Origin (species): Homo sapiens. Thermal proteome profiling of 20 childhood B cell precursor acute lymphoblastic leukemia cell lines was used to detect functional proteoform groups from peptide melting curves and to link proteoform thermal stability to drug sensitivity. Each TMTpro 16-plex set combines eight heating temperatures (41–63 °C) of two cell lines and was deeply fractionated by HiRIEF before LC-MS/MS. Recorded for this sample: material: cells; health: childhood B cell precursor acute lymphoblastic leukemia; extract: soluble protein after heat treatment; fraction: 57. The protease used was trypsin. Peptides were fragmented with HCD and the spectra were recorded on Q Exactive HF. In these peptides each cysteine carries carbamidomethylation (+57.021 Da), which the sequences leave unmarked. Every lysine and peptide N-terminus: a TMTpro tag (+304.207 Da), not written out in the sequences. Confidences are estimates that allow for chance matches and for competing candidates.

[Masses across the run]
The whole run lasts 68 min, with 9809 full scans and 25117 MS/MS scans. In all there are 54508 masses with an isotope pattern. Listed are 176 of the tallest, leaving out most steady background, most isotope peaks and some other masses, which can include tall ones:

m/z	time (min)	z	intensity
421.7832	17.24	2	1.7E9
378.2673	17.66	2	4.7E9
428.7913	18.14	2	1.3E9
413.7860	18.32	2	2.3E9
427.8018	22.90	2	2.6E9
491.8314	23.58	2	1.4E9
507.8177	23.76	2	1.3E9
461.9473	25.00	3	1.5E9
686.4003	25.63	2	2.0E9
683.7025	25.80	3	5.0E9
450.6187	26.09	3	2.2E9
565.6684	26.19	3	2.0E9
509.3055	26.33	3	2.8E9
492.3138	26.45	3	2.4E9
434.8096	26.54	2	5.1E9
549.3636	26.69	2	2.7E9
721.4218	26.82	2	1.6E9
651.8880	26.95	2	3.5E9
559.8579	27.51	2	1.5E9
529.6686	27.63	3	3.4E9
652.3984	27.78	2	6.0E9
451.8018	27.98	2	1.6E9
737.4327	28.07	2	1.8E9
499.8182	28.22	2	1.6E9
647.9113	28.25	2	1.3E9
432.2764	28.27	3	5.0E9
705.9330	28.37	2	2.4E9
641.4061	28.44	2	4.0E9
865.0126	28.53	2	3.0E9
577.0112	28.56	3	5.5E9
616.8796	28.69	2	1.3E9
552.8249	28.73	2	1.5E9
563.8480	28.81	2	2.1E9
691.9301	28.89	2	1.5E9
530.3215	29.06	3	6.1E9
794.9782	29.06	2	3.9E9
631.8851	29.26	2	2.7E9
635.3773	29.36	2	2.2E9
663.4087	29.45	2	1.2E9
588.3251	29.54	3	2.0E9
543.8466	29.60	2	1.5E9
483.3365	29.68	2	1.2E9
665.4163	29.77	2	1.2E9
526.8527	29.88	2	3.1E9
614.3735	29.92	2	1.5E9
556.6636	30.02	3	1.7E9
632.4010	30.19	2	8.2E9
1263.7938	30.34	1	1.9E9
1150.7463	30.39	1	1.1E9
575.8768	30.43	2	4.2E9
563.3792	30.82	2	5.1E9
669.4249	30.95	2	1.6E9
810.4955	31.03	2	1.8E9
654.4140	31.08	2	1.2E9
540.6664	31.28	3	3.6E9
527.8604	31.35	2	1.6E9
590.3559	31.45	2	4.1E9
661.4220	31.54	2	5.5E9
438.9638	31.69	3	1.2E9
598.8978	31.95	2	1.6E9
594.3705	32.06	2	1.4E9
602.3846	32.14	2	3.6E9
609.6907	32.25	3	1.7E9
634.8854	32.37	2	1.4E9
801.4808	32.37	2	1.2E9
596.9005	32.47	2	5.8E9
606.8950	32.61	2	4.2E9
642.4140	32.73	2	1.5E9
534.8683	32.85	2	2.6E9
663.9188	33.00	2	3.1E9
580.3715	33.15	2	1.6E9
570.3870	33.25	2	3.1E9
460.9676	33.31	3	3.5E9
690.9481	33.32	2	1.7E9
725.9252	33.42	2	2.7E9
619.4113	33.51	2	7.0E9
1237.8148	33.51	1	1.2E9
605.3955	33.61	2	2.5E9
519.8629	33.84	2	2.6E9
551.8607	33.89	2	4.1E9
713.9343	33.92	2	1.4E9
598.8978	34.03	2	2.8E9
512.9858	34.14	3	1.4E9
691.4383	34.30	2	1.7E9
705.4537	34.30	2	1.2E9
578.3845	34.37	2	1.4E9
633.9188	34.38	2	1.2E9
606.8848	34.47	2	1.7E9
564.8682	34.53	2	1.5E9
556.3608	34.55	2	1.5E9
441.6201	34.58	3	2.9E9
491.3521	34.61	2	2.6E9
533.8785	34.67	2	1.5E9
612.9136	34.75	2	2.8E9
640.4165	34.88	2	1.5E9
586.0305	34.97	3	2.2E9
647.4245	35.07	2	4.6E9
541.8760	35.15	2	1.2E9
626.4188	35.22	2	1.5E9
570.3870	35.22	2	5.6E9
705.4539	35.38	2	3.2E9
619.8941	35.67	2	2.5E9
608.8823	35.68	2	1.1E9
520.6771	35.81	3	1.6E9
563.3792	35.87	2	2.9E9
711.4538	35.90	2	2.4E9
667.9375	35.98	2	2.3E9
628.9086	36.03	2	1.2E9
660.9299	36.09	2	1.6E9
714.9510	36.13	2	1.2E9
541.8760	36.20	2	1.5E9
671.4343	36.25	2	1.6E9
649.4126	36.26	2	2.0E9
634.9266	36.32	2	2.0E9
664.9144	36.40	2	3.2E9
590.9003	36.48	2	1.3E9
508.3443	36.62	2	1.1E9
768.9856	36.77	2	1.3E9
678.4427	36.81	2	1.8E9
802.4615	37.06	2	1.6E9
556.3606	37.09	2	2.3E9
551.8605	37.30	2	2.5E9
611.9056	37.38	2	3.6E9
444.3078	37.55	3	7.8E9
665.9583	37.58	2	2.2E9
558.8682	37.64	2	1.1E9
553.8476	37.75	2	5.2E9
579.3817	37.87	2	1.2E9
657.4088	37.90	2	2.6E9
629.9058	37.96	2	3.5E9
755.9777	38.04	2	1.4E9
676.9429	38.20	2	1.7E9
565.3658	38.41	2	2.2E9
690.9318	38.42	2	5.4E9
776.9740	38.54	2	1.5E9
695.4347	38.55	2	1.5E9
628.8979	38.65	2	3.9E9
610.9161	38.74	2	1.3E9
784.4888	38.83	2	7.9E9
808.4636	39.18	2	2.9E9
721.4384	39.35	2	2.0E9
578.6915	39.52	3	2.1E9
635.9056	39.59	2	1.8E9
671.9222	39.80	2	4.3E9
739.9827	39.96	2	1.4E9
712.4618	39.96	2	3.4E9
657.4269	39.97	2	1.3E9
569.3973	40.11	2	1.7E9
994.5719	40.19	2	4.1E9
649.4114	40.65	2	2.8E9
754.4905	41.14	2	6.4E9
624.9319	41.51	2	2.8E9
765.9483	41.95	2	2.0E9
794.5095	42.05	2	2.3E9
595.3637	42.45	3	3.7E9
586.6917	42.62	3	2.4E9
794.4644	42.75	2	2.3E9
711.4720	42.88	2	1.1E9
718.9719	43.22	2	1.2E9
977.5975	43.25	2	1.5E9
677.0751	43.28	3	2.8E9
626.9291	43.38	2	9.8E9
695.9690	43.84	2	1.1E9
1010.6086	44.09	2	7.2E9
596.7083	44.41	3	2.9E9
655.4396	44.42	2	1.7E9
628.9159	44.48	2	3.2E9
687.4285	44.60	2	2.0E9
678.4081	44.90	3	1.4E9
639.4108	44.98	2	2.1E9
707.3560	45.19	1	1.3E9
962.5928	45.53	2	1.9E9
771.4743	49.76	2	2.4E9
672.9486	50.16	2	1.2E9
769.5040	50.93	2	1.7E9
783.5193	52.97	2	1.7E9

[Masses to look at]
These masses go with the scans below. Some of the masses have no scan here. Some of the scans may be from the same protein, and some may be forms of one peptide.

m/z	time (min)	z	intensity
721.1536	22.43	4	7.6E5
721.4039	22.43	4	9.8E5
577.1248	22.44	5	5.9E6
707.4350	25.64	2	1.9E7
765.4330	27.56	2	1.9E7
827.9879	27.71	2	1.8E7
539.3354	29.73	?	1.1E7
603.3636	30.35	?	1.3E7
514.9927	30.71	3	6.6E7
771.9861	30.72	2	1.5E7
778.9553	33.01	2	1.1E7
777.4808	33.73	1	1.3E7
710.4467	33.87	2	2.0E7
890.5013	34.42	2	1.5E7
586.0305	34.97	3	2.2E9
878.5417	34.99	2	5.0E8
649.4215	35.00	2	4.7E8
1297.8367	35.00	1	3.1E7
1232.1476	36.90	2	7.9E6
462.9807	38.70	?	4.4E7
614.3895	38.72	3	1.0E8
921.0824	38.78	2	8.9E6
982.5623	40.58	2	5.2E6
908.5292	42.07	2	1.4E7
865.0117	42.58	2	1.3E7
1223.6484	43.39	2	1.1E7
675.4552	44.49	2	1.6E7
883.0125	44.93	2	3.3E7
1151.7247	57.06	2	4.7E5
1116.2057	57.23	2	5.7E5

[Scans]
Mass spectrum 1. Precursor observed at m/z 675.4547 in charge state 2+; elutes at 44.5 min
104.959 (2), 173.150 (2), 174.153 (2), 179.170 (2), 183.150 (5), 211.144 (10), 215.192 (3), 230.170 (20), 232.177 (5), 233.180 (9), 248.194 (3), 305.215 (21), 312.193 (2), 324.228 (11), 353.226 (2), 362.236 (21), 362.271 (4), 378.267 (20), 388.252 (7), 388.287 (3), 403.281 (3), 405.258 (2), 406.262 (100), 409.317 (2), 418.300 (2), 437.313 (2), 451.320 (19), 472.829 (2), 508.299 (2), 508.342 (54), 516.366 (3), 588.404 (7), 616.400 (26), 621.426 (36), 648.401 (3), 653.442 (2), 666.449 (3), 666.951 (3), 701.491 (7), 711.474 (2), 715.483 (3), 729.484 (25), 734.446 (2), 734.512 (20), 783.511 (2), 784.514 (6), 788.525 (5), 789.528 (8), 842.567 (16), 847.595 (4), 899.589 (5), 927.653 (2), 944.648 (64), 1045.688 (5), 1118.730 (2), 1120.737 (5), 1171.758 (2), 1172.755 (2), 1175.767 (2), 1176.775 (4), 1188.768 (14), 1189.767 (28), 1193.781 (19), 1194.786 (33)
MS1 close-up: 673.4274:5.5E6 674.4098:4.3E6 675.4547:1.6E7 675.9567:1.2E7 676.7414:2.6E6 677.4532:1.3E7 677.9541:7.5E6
Peak assignments: b(1) (406.262), y(6) (944.648), y(2) (508.342), y(3) (621.426), b(3) (616.400), b(4) (729.484), cleaved tag (305.215), y(4) (734.512), a(1) (378.267), y(1) (451.320), b(5) (842.567), internal PLL (324.228), internal PL (211.144), a(4) (701.491), a(3) (588.404), b(6) (899.589), internal PL-CO (183.150), y(5) (847.595), precursor-H2O++ isotope (666.951), precursor-H2O++ (666.449), internal PLLL (437.313), y(6)++ (472.829), b(4)-H2O (711.474)
What it could be:
  TPLLLGK	0.99
Protein: Malate dehydrogenase, mitochondrial (MDH2, P40926)

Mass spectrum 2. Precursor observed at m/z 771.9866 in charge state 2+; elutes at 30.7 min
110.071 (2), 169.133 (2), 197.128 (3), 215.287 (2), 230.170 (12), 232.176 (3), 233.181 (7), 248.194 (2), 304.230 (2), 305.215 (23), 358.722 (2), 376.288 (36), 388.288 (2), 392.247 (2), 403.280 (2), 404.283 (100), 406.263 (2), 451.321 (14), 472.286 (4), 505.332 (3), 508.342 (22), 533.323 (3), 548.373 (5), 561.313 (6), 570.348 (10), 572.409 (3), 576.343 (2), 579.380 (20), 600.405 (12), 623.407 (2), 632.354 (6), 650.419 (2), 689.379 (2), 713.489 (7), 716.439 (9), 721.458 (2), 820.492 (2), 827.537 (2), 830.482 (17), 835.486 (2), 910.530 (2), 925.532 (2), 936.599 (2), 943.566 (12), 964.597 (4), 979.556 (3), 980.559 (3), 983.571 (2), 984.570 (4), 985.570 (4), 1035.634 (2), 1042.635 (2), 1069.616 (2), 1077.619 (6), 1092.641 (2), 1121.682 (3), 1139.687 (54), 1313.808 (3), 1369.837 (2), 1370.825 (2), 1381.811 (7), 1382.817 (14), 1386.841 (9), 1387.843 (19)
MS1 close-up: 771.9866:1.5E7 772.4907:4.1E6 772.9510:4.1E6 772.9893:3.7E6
Peak assignments: b(1) (404.283), y(9) (1139.687), a(1) (376.288), cleaved tag (305.215), y(2) (508.342), y(3) (579.380), y(6) (830.482), y(1) (451.321), y(7) (943.566), b(3) (600.405), y(9)++ (570.348), y(4) (716.439), b(4) (713.489), internal PVIGGH (561.313), y(7)++ (472.286), b(7) (964.597), a(3) (572.409), internal PV (197.128), b(8) (1035.634), b(6) (827.537), y(8) (1042.635), a(7) (936.599), b(9) (1092.641), internal PV-CO (169.133), immonium H (110.071)
What it could be:
  VPVIGGHAGK	0.99
Protein: Malate dehydrogenase, mitochondrial (MDH2, P40926)

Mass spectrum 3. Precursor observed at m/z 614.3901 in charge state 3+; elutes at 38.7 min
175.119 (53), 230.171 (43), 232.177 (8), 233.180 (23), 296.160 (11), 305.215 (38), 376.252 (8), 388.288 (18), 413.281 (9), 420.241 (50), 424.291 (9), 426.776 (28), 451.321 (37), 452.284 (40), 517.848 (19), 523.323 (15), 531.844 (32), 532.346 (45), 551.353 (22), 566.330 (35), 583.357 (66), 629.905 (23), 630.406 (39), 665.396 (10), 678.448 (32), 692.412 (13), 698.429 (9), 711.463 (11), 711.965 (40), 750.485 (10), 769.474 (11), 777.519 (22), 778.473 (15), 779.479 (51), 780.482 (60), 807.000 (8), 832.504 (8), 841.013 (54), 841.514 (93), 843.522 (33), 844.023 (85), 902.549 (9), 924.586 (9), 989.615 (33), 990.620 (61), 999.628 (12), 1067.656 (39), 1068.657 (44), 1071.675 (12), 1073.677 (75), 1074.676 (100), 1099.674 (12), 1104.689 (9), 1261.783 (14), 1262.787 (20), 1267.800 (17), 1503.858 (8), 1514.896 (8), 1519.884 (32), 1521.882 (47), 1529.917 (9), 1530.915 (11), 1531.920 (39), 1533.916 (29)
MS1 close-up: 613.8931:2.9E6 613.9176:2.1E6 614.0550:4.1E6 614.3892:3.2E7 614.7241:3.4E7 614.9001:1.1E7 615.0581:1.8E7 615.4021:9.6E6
Peak assignments: y(5) (583.357), y(1) (175.119), y(7) (779.479), b(1) (420.241), cleaved tag (305.215), y(5)-NH3 (566.330), y(9) (989.615), b(4)++ (531.844), b(2)++ (426.776), b(6)++ (629.905), y(10)++ (711.463), internal PPT (296.160), y(6)-NH3 (665.396)
What it could be:
  DKPLPVPPTLR	0.98
Protein: E3 ubiquitin-protein ligase CBL (CBL, P22681)

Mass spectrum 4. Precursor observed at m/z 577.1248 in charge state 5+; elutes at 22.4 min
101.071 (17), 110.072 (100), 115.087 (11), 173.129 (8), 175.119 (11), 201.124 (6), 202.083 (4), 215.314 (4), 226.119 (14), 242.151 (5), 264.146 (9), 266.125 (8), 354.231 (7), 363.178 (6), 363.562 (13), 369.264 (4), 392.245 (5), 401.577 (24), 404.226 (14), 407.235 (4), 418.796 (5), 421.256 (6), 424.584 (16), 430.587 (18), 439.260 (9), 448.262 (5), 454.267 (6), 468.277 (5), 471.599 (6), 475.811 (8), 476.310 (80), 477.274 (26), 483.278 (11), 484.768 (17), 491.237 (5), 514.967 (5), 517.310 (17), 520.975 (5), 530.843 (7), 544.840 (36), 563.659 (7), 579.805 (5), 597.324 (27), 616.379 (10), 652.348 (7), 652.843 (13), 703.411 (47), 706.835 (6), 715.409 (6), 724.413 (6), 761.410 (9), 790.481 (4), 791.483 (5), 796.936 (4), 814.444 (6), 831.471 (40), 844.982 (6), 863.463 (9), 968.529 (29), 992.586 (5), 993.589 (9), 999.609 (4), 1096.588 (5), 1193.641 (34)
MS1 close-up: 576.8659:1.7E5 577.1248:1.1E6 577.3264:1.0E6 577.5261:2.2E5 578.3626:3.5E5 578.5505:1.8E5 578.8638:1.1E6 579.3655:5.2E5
Peak assignments: immonium H (110.072), b(3)++ (476.310), y(6) (703.411), y(7) (831.471), b(4)++ (544.840), y(10) (1193.641), y(8) (968.529), y(10)++ (597.324), b(5)+++ (401.577), b(6)+++ (430.587), y(8)++ (484.768), immonium Q (101.071), y(4) (517.310), internal QP (226.119), y(3) (404.226), y(11)-NH3++ (652.843), b(4)+++ (363.562), y(1) (175.119), b(8)+++ (483.278), y(5) (616.379), y(13)++ (761.410), internal SL-CO (173.129), internal QH (266.125), b(10)+++ (563.659), y(11)-H2O++ (652.348), b(10)++ (844.982), internal SL (201.124), internal PQH (363.178), b(8)++ (724.413), b(8)-H2O++ (715.409), b(7)+++ (454.267), y(7)-NH3 (814.444), internal LQ (242.151), b(9)+++ (520.975), b(2)++ (418.796), y(9) (1096.588), internal QPQH (491.237), internal NS (202.083), y(7)-H2O++ (407.235), y(14)++ (796.936), b(1)++ (369.264)
What it could be:
  KVDHNSASLQPQHQSVITQR	0.99
Protein: Zinc finger protein 608 (ZNF608, Q9ULD9)

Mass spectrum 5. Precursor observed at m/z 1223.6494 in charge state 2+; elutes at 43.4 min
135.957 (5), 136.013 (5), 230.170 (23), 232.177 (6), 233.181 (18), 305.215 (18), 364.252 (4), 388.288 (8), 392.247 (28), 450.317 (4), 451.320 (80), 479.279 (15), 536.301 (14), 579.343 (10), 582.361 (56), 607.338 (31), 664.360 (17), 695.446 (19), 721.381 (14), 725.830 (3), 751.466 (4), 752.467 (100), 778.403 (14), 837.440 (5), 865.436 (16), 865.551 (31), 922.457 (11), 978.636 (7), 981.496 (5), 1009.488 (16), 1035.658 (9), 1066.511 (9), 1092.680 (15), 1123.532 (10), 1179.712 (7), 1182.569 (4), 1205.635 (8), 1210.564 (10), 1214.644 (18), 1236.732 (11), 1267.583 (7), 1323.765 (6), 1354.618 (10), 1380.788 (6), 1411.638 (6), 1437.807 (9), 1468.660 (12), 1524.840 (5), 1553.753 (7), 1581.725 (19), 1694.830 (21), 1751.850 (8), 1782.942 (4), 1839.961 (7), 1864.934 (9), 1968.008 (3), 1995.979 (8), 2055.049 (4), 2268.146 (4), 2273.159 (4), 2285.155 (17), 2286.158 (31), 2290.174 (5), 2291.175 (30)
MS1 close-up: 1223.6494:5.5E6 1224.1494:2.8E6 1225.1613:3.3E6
Peak assignments: y(4) (752.467), y(1) (451.320), y(2) (582.361), b(4) (607.338), y(5) (865.551), b(1) (392.247), b(19) (1694.830), y(3) (695.446), precursor-H2O++ (1214.644), cleaved tag (305.215), b(5) (664.360), b(8) (865.436), b(10) (1009.488), y(8) (1092.680), b(2) (479.279), b(6) (721.381), b(3) (536.301), b(7) (778.403), b(17) (1468.660), y(10) (1236.732), b(9) (922.457), b(13) (1210.564), a(4) (579.343), b(15) (1354.618), b(12) (1123.532), b(11) (1066.511), b(21) (1864.934), y(7) (1035.658), y(13) (1437.807), b(20) (1751.850), b(22) (1995.979), y(9) (1179.712), b(14) (1267.583), y(6) (978.636), y(19) (1839.961), y(12) (1380.788), b(16) (1411.638), y(11) (1323.765), a(8) (837.440), a(10) (981.496), y(14) (1524.840), a(13) (1182.569), a(1) (364.252), y(18) (1782.942), y(22) (2055.049), y(21) (1968.008)
What it could be:
  SSGAGGGSGSGGSGSGGLIGLMK	0.99
Protein: E3 ubiquitin-protein ligase CBL (CBL, P22681)

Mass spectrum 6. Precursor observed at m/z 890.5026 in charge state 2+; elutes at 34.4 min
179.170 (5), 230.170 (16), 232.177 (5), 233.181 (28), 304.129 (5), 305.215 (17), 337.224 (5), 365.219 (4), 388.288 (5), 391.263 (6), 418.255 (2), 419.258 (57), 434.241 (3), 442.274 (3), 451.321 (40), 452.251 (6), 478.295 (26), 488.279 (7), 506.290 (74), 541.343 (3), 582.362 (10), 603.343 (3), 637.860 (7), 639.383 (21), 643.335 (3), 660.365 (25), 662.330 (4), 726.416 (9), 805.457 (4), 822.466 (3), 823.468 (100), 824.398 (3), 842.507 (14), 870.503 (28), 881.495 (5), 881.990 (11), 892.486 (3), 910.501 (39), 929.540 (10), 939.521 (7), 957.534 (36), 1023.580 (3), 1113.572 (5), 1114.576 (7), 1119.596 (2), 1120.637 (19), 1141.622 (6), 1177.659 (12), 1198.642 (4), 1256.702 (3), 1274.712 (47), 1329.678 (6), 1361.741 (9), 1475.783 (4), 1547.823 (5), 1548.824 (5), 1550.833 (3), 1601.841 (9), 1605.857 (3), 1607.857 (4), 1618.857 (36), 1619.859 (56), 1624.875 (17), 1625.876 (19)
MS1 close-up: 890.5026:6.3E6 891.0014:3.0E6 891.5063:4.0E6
Peak assignments: y(5) (823.468), b(2) (506.290), b(1) (419.258), y(10) (1274.712), y(1) (451.321), y(6) (910.501), b(7) (957.534), b(6) (870.503), a(2) (478.295), b(4) (660.365), y(3) (639.383), y(8) (1120.637), cleaved tag (305.215), a(6) (842.507), y(9) (1177.659), precursor-NH3++ (881.990), a(7) (929.540), y(2) (582.362), y(4) (726.416), y(11) (1361.741), y(10)++ (637.860), b(2)-H2O (488.279), b(7)-H2O (939.521), b(11) (1329.678), b(9) (1141.622), internal PGPLS (452.251), a(1) (391.263), precursor-H2O++ (881.495), b(10) (1198.642), y(5)-H2O (805.457), internal PGPL (365.219), b(4)-NH3 (643.335), b(3) (603.343), y(10)-H2O (1256.702), y(6)-H2O (892.486), y(7) (1023.580)
What it could be:
  NSPGPLSPSGMK	0.99
Protein: Transcription factor E2-alpha (TCF3, P15923)

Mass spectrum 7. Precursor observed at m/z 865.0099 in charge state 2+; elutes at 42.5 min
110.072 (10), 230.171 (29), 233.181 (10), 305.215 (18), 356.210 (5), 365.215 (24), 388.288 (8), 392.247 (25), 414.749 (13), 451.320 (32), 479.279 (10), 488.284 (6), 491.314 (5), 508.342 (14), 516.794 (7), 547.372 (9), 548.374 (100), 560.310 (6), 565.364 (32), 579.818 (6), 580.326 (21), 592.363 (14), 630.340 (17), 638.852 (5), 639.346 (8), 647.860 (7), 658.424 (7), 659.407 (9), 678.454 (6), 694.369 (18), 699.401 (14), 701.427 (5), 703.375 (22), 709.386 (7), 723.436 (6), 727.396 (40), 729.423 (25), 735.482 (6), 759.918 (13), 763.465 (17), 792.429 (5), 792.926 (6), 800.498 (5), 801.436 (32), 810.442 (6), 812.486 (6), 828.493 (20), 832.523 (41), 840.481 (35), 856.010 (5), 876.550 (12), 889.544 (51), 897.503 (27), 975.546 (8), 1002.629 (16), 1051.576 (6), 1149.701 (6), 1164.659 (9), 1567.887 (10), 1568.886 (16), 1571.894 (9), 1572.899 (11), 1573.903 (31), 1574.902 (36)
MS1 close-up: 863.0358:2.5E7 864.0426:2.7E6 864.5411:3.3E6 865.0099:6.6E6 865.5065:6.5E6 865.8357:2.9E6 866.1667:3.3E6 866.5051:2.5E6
Peak assignments: y(7) (889.544), y(6) (832.523), b(4) (727.396), b(5) (840.481), y(3) (565.364), y(1) (451.320), b(6) (897.503), b(1) (392.247), b(3) (580.326), cleaved tag (305.215), y(8) (1002.629), a(4) (699.401), y(2) (508.342), b(2) (479.279), b(9) (1164.659), b(4)-H2O (709.386), y(4) (678.454), b(8) (1051.576), y(9) (1149.701), a(5) (812.486), precursor-H2O++ (856.010), y(2)-NH3 (491.314)
What it could be:
  SSTFLGPGLGGK	0.99
Protein: Transcription factor E2-alpha (TCF3, P15923)

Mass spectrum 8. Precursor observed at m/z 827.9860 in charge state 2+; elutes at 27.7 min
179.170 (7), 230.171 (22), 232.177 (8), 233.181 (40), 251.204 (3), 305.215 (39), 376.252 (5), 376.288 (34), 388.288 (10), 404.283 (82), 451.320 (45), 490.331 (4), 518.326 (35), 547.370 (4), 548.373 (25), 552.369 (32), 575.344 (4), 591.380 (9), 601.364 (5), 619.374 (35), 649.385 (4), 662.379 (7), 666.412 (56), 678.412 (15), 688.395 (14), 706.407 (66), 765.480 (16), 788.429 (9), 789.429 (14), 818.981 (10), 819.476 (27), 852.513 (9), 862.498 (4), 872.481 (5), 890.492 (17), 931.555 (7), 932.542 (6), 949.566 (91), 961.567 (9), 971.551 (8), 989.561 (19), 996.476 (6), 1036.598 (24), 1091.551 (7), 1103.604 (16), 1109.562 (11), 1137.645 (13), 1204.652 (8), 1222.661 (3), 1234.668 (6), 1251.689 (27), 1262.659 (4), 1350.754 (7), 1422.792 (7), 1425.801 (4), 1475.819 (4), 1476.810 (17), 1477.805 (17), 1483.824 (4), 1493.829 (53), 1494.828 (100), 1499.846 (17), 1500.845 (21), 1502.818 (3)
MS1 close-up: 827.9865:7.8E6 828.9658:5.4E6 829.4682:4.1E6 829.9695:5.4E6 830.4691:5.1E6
Peak assignments: y(6) (949.566), b(1) (404.283), b(4) (706.407), y(3) (666.412), y(1) (451.320), cleaved tag (305.215), b(2) (518.326), b(3) (619.374), a(1) (376.288), y(2) (552.369), precursor-NH3++ (819.476), y(9) (1251.689), y(7) (1036.598), b(7) (989.561), b(6) (890.492), y(4) (765.480), b(8) (1103.604), a(4) (678.412), b(4)-H2O (688.395), y(8) (1137.645), precursor-H2O++ (818.981), a(3) (591.380), a(7) (961.567), y(5) (852.513), b(7)-H2O (971.551), b(9) (1204.652), y(6)-H2O (931.555), y(6)-NH3 (932.542), y(9)-NH3 (1234.668), b(3)-H2O (601.364), b(6)-H2O (872.481), y(3)-NH3 (649.385), a(2) (490.331), a(6) (862.498)
What it could be:
  VNTSPSVNTK	0.99
Protein: Zinc finger protein 608 (ZNF608, Q9ULD9)

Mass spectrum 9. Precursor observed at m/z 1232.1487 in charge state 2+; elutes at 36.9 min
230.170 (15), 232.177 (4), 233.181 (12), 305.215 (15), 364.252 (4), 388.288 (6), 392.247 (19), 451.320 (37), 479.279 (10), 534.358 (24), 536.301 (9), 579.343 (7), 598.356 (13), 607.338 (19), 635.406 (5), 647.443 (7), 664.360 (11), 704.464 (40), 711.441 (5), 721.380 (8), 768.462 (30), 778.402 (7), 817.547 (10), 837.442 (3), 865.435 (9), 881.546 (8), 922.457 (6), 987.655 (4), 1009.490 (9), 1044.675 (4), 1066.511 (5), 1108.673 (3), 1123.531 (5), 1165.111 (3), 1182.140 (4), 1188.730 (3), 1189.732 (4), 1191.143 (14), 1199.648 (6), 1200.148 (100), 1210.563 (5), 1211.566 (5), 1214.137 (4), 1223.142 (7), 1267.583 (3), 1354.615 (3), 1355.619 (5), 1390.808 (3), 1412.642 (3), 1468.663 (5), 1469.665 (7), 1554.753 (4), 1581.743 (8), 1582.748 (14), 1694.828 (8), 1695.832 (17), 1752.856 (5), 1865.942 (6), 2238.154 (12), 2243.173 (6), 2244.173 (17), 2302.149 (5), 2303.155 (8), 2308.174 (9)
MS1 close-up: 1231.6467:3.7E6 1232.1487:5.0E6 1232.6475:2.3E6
Peak assignments: precursor-CH4SO++ isotope (1200.148), y(4)-CH4SO (704.464), y(1) (451.320), y(4) (768.462), y(2)-CH4SO (534.358), b(1) (392.247), b(4) (607.338), b(19) isotope (1695.832), cleaved tag (305.215), b(18) isotope (1582.748), y(2) (598.356), b(5) (664.360), y(5)-CH4SO (817.547), b(2) (479.279), b(8) (865.435), b(3) (536.301), b(10) (1009.490), b(6) (721.380), y(5) (881.546), b(18) (1581.743), b(19) (1694.828), precursor-NH3++ (1223.142), b(7) (778.402), a(4) (579.343), y(3)-CH4SO (647.443), b(17) isotope (1469.665), b(9) (922.457), precursor-CH4SO++ (1199.648), b(12) (1123.531), b(11) (1066.511), b(15) isotope (1355.619), b(13) isotope (1211.566), b(13) (1210.563), y(3) (711.441), b(17) (1468.663), y(8)-CH4SO (1044.675), a(1) (364.252), y(10)-CH4SO isotope (1189.732), y(7)-CH4SO (987.655), b(15) (1354.615), y(8) (1108.673), y(10)-CH4SO (1188.730), b(14) (1267.583), a(8) (837.442)
What it could be:
  SSGAGGGSGSGGSGSGGLIGLM[+15.9949]K with an M+1 precursor	0.99
Protein: E3 ubiquitin-protein ligase CBL (CBL, P22681)

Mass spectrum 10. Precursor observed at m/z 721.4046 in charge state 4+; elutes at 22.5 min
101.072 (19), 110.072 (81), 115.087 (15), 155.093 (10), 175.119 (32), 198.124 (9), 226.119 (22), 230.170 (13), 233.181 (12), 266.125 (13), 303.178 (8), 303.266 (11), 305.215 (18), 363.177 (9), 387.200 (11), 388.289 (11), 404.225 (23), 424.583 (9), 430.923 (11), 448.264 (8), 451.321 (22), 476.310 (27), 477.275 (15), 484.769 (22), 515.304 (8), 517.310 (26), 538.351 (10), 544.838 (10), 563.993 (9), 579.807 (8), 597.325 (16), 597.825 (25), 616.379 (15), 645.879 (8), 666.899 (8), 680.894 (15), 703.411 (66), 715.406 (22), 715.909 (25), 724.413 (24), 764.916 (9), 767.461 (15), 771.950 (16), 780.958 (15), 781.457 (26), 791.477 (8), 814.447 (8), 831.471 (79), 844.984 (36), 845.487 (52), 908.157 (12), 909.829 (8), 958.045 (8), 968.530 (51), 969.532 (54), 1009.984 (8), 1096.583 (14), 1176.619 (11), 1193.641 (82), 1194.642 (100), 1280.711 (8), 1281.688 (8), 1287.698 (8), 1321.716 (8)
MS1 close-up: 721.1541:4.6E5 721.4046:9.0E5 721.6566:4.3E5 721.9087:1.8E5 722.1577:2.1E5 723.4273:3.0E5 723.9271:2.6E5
Peak assignments: y(10) isotope (1194.642), y(10) (1193.641), immonium H (110.072), y(7) (831.471), y(6) (703.411), y(8) isotope (969.532), b(10)++ isotope (845.487), y(8) (968.530), b(10)++ (844.984), y(1) (175.119), b(3)++ (476.310), y(4) (517.310), b(9)++ isotope (781.457), b(8)-H2O++ isotope (715.909), y(10)++ isotope (597.825), b(8)++ (724.413), y(3) (404.225), internal QP (226.119), b(8)-H2O++ (715.406), y(8)++ (484.769), immonium Q (101.072), cleaved tag (305.215), b(9)-H2O++ (771.950), y(10)++ (597.325), y(5) (616.379), b(9)++ (780.958), b(7)++ (680.894), y(9) (1096.583), internal QH (266.125), y(10)-NH3 (1176.619), y(3)-NH3 (387.200), b(4)++ (544.838), internal PQH (363.177), internal QP-CO (198.124), y(7)-NH3 (814.447), y(2) (303.178)
What it could be:
  KVDHNSASLQPQHQSVITQR with an M+1 precursor	0.99
Protein: Zinc finger protein 608 (ZNF608, Q9ULD9)

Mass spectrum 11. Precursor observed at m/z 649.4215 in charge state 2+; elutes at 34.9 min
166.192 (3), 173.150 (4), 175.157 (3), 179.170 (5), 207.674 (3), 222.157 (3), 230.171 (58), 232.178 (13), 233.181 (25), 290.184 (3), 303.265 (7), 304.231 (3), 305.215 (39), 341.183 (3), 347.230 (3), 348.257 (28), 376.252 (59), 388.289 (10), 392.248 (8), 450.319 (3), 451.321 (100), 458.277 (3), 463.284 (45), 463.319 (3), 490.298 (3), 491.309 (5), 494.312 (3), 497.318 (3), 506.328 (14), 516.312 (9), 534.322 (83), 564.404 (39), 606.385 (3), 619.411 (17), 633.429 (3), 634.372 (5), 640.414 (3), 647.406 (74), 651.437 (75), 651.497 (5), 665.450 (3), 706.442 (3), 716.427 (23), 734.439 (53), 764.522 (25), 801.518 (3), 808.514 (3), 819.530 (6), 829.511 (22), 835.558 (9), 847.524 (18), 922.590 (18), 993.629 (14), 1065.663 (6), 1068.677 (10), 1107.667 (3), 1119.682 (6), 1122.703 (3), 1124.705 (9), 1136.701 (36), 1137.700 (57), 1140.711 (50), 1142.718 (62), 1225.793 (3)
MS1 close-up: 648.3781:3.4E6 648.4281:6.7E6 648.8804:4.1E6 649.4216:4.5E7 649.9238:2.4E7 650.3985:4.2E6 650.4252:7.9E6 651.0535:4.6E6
Peak assignments: y(1) (451.321), b(3) (534.322), y(3) (651.437), b(4) (647.406), b(1) (376.252), b(5) (734.439), b(2) (463.284), y(2) (564.404), cleaved tag (305.215), a(1) (348.257), y(4) (764.522), b(5)-H2O (716.427), b(6)-H2O (829.511), b(6) (847.524), y(6) (922.590), a(4) (619.411), a(3) (506.328), b(3)-H2O (516.312), y(5) (835.558), a(6) (819.530), a(5) (706.442), y(3)-H2O (633.429), precursor-H2O++ (640.414)
What it could be:
  ASAISIK	0.98
Protein: PEST proteolytic signal-containing nuclear protein (PCNP, Q8WW12)

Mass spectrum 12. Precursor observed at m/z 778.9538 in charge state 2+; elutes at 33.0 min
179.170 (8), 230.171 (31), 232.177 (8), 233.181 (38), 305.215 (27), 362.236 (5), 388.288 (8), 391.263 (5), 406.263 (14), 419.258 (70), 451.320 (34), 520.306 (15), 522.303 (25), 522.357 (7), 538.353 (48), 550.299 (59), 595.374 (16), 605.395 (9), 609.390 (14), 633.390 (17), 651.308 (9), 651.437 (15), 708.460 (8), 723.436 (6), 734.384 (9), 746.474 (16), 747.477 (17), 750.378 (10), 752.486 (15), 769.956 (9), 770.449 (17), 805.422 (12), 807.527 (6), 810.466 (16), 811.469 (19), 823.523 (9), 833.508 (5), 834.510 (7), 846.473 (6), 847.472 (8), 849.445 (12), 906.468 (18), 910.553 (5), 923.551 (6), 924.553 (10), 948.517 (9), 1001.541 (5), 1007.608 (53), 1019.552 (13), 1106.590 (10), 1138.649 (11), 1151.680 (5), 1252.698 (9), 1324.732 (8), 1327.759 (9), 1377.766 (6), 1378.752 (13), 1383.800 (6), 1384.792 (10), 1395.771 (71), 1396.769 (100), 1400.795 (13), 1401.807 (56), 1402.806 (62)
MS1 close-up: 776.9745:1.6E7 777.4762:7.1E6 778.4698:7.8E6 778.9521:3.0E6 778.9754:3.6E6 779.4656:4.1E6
Peak assignments: b(1) (419.258), b(2) (550.299), y(7) (1007.608), y(2) (538.353), y(1) (451.320), cleaved tag (305.215), a(2) (522.303), b(6) (906.468), y(3) (651.437), y(4) (752.486), b(7) (1019.552), b(5) (805.422), y(8) (1138.649), b(8) (1106.590), b(4) (734.384), y(5) (823.523), y(6) (910.553), b(7)-H2O (1001.541), a(1) (391.263)
What it could be:
  NMPSATISK	0.99
Protein: Zinc finger protein 608 (ZNF608, Q9ULD9)

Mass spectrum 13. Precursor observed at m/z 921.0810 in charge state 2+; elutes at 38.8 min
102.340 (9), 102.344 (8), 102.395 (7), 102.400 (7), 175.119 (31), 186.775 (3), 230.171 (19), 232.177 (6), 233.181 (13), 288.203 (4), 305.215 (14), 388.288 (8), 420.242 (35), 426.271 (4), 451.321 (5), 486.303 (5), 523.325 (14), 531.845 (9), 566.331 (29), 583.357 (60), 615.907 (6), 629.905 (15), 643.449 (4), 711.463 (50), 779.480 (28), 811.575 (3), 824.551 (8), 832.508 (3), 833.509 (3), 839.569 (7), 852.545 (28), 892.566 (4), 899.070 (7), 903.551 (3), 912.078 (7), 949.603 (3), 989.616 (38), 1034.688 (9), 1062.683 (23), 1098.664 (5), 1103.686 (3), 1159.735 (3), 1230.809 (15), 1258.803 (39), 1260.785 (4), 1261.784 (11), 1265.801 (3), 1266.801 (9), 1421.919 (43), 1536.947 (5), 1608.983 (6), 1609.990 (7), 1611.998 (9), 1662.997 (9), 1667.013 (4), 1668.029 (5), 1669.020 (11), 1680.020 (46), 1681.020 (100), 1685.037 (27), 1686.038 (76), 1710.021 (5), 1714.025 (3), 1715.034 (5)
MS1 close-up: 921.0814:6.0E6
The same neutral mass as scan 3, in a different charge state and at about the same time. Recurring here: scan 3's b(1), b(6)++, y(1), y(5), y(7), y(9) and y(10)++.
Peak assignments: y(5) (583.357), y(10)++ (711.463), y(10) (1421.919), b(6) (1258.803), y(9) (989.616), b(1) (420.242), y(1) (175.119), y(5)-NH3 (566.331), b(2) (852.545), y(7) (779.480), b(4) (1062.683), b(6)++ (629.905), a(6) (1230.809), cleaved tag (305.215), a(4) (1034.688), a(2) (824.551), precursor-H2O++ (912.078), y(4) (486.303), y(8) (892.566), internal KPL (643.449), y(2) (288.203), b(5) (1159.735), b(3) (949.603)
What it could be:
  DKPLPVPPTLR	0.99
Protein: E3 ubiquitin-protein ligase CBL (CBL, P22681)

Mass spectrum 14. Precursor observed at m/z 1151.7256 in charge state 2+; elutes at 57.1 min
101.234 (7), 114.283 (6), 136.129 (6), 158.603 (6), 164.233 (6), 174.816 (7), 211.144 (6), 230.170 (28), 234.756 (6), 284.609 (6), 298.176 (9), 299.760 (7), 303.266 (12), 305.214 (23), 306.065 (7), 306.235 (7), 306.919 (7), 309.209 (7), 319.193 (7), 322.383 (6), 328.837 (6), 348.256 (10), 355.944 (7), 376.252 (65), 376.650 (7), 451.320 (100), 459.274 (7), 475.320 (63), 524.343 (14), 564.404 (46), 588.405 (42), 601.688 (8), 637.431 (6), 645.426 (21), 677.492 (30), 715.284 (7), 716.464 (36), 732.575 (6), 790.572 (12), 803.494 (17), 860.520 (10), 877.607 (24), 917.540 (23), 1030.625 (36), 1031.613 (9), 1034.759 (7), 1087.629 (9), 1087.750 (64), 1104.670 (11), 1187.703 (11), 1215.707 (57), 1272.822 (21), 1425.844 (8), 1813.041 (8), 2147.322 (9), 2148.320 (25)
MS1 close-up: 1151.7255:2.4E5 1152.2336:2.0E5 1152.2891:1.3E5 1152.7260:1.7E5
Peak assignments: y(1) (451.320), b(1) (376.252), y(7) (1087.750), b(2) (475.320), b(11) (1215.707), y(2) (564.404), b(3) (588.405), b(9) (1030.625), b(5) (716.464), y(3) (677.492), y(5) (877.607), b(8) (917.540), cleaved tag (305.214), b(4) (645.426), y(9) (1272.822), b(6) (803.494), internal PLSLL (524.343), y(4) (790.572), a(11) (1187.703), a(1) (348.256), b(7) (860.520), internal PLS (298.176), b(13) (1425.844), internal PLSLLL (637.431), internal PL (211.144)
What it could be:
  AVLGASGGIGQPLSLLLK	0.99
Protein: Malate dehydrogenase, mitochondrial (MDH2, P40926)

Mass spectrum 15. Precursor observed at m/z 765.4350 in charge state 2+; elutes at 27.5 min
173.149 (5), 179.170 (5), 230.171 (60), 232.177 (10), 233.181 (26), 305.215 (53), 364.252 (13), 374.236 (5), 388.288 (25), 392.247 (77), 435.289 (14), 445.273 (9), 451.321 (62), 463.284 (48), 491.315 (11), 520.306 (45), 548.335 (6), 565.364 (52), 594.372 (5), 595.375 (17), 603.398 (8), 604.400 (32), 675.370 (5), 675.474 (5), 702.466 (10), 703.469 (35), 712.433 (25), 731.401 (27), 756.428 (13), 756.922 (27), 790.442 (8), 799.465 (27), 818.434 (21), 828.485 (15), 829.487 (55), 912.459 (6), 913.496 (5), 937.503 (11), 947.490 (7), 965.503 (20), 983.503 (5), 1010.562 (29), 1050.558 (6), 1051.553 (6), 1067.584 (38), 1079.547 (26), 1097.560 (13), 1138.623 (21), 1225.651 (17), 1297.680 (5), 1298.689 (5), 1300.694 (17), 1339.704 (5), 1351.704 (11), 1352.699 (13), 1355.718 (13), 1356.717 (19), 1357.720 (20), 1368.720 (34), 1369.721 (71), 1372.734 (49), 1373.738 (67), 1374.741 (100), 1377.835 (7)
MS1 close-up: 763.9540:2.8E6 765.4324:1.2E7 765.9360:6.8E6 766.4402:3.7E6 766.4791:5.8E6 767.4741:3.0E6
Peak assignments: b(1) (392.247), y(1) (451.321), cleaved tag (305.215), y(2) (565.364), b(2) (463.284), b(3) (520.306), y(7) (1067.584), y(6) (1010.562), precursor-NH3++ (756.922), y(4) (799.465), b(5) (731.401), b(8) (1079.547), y(3) (712.433), b(6) (818.434), y(8) (1138.623), b(7) (965.503), a(2) (435.289), precursor-H2O++ (756.428), a(1) (364.252), a(7) (937.503), b(2)-H2O (445.273), a(6) (790.442), b(7)-H2O (947.490), a(8) (1051.553), y(7)-NH3 (1050.558), y(2)-NH3 (548.335)
What it could be:
  SAGPNSFNK	0.99
Protein: PEST proteolytic signal-containing nuclear protein (PCNP, Q8WW12)

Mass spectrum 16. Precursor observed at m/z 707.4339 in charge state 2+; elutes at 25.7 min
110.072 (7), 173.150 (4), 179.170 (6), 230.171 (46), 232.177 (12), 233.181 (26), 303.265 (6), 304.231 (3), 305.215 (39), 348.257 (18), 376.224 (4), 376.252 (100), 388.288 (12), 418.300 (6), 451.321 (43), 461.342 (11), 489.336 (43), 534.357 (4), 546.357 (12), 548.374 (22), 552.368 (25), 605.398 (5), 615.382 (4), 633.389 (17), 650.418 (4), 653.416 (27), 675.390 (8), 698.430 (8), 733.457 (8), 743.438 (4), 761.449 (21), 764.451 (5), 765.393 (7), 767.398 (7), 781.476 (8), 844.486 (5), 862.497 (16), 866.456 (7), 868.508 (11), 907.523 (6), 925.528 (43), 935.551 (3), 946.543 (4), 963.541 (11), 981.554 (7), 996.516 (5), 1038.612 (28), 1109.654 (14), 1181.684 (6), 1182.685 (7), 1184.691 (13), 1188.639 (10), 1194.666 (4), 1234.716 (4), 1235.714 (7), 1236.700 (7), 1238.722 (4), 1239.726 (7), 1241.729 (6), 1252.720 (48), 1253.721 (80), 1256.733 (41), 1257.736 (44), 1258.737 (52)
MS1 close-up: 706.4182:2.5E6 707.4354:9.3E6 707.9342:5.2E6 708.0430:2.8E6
Peak assignments: b(1) (376.252), b(2) (489.336), y(6) (925.528), y(1) (451.321), cleaved tag (305.215), y(7) (1038.612), y(3) (653.416), y(2) (552.368), b(5) (761.449), a(1) (348.257), b(4) (633.389), b(6) (862.497), b(3) (546.357), y(5) (868.508), b(7) (963.541), a(2) (461.342), a(5) (733.457), y(4) (781.476), precursor-H2O++ (698.430), y(6)-H2O (907.523), y(4)-NH3 (764.451), a(4) (605.398), b(6)-H2O (844.486), y(2)-H2O (534.357), b(5)-H2O (743.438), b(4)-H2O (615.382), a(7) (935.551)
What it could be:
  AIGSQTTK	0.99
Protein: PEST proteolytic signal-containing nuclear protein (PCNP, Q8WW12)

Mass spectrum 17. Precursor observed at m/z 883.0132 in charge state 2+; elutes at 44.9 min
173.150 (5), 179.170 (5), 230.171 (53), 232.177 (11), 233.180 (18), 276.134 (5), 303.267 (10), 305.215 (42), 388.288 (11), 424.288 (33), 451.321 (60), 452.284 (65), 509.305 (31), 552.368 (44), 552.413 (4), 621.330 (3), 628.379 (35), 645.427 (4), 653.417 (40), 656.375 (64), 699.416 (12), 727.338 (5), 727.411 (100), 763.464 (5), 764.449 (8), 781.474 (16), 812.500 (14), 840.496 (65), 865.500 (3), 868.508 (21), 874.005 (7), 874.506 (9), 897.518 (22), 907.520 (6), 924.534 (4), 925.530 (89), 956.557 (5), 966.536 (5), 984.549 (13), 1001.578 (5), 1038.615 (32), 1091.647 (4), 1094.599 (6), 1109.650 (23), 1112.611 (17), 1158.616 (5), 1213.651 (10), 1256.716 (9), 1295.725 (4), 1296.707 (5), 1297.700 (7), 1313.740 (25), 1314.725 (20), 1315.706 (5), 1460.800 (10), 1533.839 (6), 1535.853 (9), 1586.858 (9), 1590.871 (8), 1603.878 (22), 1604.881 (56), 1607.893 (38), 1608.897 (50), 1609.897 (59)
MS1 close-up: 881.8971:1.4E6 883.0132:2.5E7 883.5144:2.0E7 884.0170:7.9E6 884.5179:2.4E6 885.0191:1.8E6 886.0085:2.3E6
Relative to scan 16, the neutral mass is about 351.16 Da heavier. Recurring here: scan 16's y(1), y(2), y(3), y(4), y(5), y(6) and y(7). Shifted by that mass: scan 16's b(1) to 727.411 (b(4) here), b(2) to 840.496 (b(5) here), b(3) to 897.518 (b(6) here), b(4) to 984.549 (b(7) here), b(5) to 1112.611 (b(8) here).
Peak assignments: b(4) (727.411), y(6) (925.530), b(5) (840.496), b(1) (452.284), b(3) (656.375), y(1) (451.321), y(2) (552.368), cleaved tag (305.215), y(3) (653.417), a(3) (628.379), a(1) (424.288), y(7) (1038.615), b(2) (509.305), y(10) (1313.740), y(8) (1109.650), b(6) (897.518), y(5) (868.508), b(8) (1112.611), y(4) (781.474), a(5) (812.500), b(7) (984.549), a(4) (699.416), b(9) (1213.651), y(9) (1256.716), precursor-NH3++ (874.506), y(4)-NH3 (764.449), precursor-H2O++ (874.005), b(8)-H2O (1094.599), y(6)-H2O (907.520), internal GFA (276.134), y(4)-H2O (763.464), a(7) (956.557), b(7)-H2O (966.536), y(10)-H2O (1295.725), y(8)-H2O (1091.647)
What it could be:
  FGFAIGSQTTK	0.99
Protein: PEST proteolytic signal-containing nuclear protein (PCNP, Q8WW12)

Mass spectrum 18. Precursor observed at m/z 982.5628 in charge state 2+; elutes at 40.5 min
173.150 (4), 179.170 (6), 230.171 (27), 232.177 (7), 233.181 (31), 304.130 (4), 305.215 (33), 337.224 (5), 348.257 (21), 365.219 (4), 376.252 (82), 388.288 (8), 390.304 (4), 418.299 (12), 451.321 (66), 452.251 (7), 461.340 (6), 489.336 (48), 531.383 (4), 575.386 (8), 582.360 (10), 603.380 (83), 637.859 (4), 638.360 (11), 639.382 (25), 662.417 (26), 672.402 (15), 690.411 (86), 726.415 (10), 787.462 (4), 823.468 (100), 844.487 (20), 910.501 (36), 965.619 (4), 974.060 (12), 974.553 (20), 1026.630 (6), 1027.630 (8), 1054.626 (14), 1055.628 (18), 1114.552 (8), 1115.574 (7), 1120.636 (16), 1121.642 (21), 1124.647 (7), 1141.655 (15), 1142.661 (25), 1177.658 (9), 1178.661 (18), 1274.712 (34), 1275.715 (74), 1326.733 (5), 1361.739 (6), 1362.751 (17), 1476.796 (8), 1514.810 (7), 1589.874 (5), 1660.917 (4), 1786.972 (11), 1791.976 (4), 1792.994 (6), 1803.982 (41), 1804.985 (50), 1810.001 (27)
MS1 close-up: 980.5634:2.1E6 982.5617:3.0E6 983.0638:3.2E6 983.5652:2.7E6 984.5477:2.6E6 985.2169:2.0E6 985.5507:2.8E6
Against scan 6, the neutral mass is about 184.12 Da heavier. The peaks in common include that scan's y(4), y(5), y(6), y(8), y(9), y(10), y(10)++ and y(11). Shifted by that mass: that scan's b(1) to 603.380 (b(3) here), b(2) to 690.411 (b(4) here), b(3) to 787.462 (b(5) here), b(4) to 844.487 (b(6) here), b(6) to 1054.626 (b(8) here).
Peak assignments: y(5) (823.468), b(4) (690.411), b(3) (603.380), b(1) (376.252), y(1) (451.321), b(2) (489.336), y(6) (910.501), y(10) (1274.712), cleaved tag (305.215), a(4) (662.417), y(3) (639.382), a(1) (348.257), y(8) isotope (1121.642), b(6) (844.487), b(8) isotope (1055.628), y(8) (1120.636), b(9) (1141.655), b(4)-H2O (672.402), b(8) (1054.626), y(4) (726.415), y(2) (582.360), y(9) (1177.658), a(3) (575.386), internal PGPLS (452.251), a(2) (461.340), a(8) (1026.630), y(11) (1361.739), b(5) (787.462), y(10)++ (637.859), internal PGPL (365.219)
What it could be:
  ALNSPGPLSPSGMK	0.99
Protein: Transcription factor E2-alpha (TCF3, P15923)

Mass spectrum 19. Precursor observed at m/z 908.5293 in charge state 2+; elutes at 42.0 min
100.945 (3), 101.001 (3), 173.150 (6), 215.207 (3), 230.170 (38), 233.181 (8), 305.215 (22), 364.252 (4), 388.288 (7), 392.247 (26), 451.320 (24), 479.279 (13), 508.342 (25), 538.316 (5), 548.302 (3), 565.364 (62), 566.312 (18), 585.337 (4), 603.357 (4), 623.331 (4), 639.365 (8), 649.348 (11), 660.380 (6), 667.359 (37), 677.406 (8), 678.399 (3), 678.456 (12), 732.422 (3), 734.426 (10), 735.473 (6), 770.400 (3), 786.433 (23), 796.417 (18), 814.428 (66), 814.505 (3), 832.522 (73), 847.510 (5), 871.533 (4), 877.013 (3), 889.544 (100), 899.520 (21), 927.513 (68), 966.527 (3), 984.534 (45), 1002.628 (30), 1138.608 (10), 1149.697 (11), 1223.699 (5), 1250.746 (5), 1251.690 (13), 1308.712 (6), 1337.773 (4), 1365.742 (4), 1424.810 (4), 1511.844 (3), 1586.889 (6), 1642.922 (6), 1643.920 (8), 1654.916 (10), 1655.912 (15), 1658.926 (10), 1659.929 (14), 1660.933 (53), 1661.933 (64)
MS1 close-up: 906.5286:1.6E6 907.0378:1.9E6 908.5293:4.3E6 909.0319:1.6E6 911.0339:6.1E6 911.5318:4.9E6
Against scan 7, this peptide measures about 87.04 Da heavier. The peaks in common include scan 7's b(2), y(1), y(2), y(3), y(6), y(7), y(8) and y(9). Shifted by that mass: that scan's b(3) to 667.359 (b(4) here), b(4) to 814.428 (b(5) here), b(5) to 927.513 (b(6) here), b(6) to 984.534 (b(7) here), b(8) to 1138.608 (b(9) here).
Peak assignments: y(7) (889.544), y(6) (832.522), b(6) (927.513), b(5) (814.428), y(3) (565.364), b(7) (984.534), b(4) (667.359), y(8) (1002.628), b(1) (392.247), y(2) (508.342), y(1) (451.320), a(5) (786.433), cleaved tag (305.215), precursor-H2O++ (899.520), b(3) (566.312), b(5)-H2O (796.417), b(2) (479.279), b(10) (1251.690), y(9) (1149.697), b(4)-H2O (649.348), b(9) (1138.608), a(4) (639.365), y(5) (735.473), b(11) (1308.712), a(3) (538.316), a(10) (1223.699), y(10) (1250.746), y(12) (1424.810), a(1) (364.252), y(11) (1337.773), b(12) (1365.742), b(3)-H2O (548.302), b(7)-H2O (966.527)
What it could be:
  SSSTFLGPGLGGK	0.99
Protein: Transcription factor E2-alpha (TCF3, P15923)

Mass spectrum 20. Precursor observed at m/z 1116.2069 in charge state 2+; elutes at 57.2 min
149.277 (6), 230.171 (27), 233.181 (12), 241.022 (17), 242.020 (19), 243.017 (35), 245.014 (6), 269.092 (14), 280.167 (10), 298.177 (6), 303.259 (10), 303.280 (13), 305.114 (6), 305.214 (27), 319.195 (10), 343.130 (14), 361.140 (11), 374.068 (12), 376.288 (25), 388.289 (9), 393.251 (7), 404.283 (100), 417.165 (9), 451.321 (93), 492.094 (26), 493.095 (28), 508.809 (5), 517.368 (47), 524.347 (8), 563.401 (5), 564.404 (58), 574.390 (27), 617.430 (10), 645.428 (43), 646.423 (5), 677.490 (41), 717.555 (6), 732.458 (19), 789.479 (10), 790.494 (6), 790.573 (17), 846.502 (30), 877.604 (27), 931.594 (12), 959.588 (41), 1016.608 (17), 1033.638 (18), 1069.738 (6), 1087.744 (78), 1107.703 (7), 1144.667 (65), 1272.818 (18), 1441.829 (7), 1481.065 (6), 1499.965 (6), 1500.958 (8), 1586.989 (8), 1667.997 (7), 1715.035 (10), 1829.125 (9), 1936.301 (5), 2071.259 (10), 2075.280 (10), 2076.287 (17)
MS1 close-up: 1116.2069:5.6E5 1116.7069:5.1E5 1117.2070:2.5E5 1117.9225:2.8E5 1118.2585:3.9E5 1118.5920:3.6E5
Relative to scan 14, this peptide measures about 71.04 Da lighter. Recurring here: that scan's y(1), y(2), y(3), y(4), y(5), y(7) and y(9). Shifted by that mass: that scan's b(2) to 404.283 (b(1) here), b(3) to 517.368 (b(2) here), b(4) to 574.390 (b(3) here), b(5) to 645.428 (b(4) here), b(6) to 732.458 (b(5) here).
Peak assignments: b(1) (404.283), y(1) (451.321), y(7) (1087.744), b(10) (1144.667), y(2) (564.404), b(2) (517.368), b(4) (645.428), y(3) (677.490), b(8) (959.588), b(7) (846.502), y(5) (877.604), b(3) (574.390), cleaved tag (305.214), a(1) (376.288), b(5) (732.458), y(9) (1272.818), y(4) (790.573), b(9) (1016.608), a(8) (931.594), b(6) (789.479), y(15) (1715.035), internal PLS-H2O (280.167), a(4) (617.430), y(13) (1586.989), internal PLSLL (524.347), b(13) (1441.829), b(15) (1667.997), internal PLS (298.177), y(7)-H2O (1069.738)
What it could be:
  VLGASGGIGQPLSLLLK	0.99
Protein: Malate dehydrogenase, mitochondrial (MDH2, P40926)

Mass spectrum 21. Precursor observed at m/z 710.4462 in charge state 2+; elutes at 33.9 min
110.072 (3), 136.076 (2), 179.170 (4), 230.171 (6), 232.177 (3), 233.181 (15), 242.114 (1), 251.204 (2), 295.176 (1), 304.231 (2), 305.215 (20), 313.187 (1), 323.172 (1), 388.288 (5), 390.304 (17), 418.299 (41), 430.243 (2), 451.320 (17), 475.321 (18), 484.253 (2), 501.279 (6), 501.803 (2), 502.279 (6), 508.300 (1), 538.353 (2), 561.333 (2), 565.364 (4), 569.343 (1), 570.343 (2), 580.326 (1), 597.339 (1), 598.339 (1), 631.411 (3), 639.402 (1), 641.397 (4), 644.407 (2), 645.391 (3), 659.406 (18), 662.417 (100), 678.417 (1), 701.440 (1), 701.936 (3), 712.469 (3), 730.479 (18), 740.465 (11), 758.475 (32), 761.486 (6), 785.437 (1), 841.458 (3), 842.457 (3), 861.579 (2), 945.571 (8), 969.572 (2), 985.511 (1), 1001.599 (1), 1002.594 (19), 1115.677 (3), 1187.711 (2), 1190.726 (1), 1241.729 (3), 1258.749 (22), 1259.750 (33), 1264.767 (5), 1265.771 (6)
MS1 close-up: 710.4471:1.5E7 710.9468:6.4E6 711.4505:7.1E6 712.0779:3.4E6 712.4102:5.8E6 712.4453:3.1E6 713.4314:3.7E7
Peak assignments: y(3) (662.417), b(1) (418.299), b(5) (758.475), cleaved tag (305.215), y(7) (1002.594), b(4) (659.406), a(5) (730.479), b(2) (475.321), a(1) (390.304), y(1) (451.320), b(5)-H2O (740.465), y(6) (945.571), y(4) (761.486), b(4)-H2O (641.397), y(2) (565.364), a(4) (631.411), y(3)-NH3 (645.391), precursor-NH3++ (701.936), b(7) (969.572), y(3)-H2O (644.407), y(7)++ (501.803), precursor-H2O++ (701.440), internal GPS (242.114)
What it could be:
  LGPSVPNK	0.99
Protein: Zinc finger protein 608 (ZNF608, Q9ULD9)

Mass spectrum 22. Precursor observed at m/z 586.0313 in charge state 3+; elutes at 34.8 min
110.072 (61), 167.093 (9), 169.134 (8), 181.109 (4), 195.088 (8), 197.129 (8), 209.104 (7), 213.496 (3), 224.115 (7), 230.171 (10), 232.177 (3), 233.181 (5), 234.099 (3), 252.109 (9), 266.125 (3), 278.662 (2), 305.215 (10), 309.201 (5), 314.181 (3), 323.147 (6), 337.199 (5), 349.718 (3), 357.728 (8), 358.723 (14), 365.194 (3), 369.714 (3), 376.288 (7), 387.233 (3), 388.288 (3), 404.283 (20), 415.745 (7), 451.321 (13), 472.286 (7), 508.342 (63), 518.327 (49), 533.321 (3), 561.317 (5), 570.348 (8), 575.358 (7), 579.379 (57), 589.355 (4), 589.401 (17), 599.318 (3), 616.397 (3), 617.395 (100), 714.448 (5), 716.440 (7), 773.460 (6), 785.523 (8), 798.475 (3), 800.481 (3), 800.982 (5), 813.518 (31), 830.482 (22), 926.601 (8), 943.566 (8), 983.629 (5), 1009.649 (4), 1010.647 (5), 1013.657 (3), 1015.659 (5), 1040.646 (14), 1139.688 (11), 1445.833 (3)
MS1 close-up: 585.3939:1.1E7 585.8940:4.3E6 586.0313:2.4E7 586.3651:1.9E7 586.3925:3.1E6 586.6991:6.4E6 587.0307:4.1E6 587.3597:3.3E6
Compared with scan 2, the neutral mass is about 213.11 Da heavier. Shared peaks include that scan's y(2), y(3), y(4), y(6), y(7), y(7)++, y(9) and y(9)++. Shifted by that mass: that scan's b(3) to 813.518 (b(5) here), b(4) to 926.601 (b(6) here), b(6) to 1040.646 (b(8) here).
Peak assignments: b(3) (617.395), y(2) (508.342), immonium H (110.072), y(3) (579.379), b(2) (518.327), b(5) (813.518), y(6) (830.482), b(1) (404.283), a(3) (589.401), b(8) (1040.646), y(4)++ (358.723), y(1) (451.321), y(9) (1139.688), cleaved tag (305.215), internal GGH (252.109), internal GH-CO (167.093), internal VP-CO (169.134), internal GH (195.088), b(6) (926.601), y(7) (943.566), y(9)++ (570.348), internal VP (197.129), a(5) (785.523), internal HA (209.104), y(4) (716.440), y(6)++ (415.745), a(1) (376.288), y(7)++ (472.286), y(5) (773.460), internal GGHA (323.147), b(7) (983.629), b(4) (714.448), internal PVIGGH (561.317), b(9)++ (589.355), internal HA-CO (181.109), internal IGGH (365.194), y(5)++ (387.233), internal GHA (266.125)
What it could be:
  VNVPVIGGHAGK	0.99
Protein: Malate dehydrogenase, mitochondrial (MDH2, P40926)

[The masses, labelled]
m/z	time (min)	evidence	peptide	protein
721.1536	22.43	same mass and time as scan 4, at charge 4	KVDHNSASLQPQHQSVITQR	ZNF608
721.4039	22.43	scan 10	KVDHNSASLQPQHQSVITQR with an M+1 precursor	ZNF608
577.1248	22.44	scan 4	KVDHNSASLQPQHQSVITQR	ZNF608
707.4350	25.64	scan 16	AIGSQTTK	PCNP
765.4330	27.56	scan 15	SAGPNSFNK	PCNP
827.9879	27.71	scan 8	VNTSPSVNTK	ZNF608
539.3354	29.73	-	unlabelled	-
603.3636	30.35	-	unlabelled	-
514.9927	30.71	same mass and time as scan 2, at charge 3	VPVIGGHAGK	MDH2
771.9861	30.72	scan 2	VPVIGGHAGK	MDH2
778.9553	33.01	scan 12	NMPSATISK	ZNF608
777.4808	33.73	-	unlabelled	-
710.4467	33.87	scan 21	LGPSVPNK	ZNF608
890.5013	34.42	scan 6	NSPGPLSPSGMK	TCF3
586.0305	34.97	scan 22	VNVPVIGGHAGK	MDH2
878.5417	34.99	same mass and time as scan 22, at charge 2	VNVPVIGGHAGK	MDH2
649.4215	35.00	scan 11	ASAISIK	PCNP
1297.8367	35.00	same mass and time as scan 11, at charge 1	ASAISIK	PCNP
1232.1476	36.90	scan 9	SSGAGGGSGSGGSGSGGLIGLM[+15.9949]K with an M+1 precursor	CBL
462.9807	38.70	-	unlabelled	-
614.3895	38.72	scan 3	DKPLPVPPTLR	CBL
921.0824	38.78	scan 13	DKPLPVPPTLR	CBL
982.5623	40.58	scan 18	ALNSPGPLSPSGMK	TCF3
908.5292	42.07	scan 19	SSSTFLGPGLGGK	TCF3
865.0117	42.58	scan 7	SSTFLGPGLGGK	TCF3
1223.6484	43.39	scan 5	SSGAGGGSGSGGSGSGGLIGLMK	CBL
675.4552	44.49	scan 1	TPLLLGK	MDH2
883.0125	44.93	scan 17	FGFAIGSQTTK	PCNP
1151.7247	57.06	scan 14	AVLGASGGIGQPLSLLLK	MDH2
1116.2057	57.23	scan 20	VLGASGGIGQPLSLLLK	MDH2

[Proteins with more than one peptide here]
- Scans 1, 2, 14, 20 and 22: 5 peptides of Malate dehydrogenase, mitochondrial (MDH2, P40926). These scans cover residues 28-45, 192-203 and 290-296 of its 338 residues.
- Scans 3, 5, 9 and 13: 2 peptides of E3 ubiquitin-protein ligase CBL (CBL, P22681). These scans cover residues 8-30 and 530-540 of its 906 residues.
- Scans 4, 8, 10, 12 and 21: 4 peptides of Zinc finger protein 608 (ZNF608, Q9ULD9). These scans cover residues 1051-1070, 1147-1155, 1169-1176 and 1399-1408 of its 1512 residues.
- Scans 6, 7, 18 and 19: 4 peptides of Transcription factor E2-alpha (TCF3, P15923). These scans cover residues 89-101 and 131-144 of its 654 residues.
- Scans 11, 15, 16 and 17: 4 peptides of PEST proteolytic signal-containing nuclear protein (PCNP, Q8WW12). These scans cover residues 71-81, 83-89 and 142-150 of its 178 residues.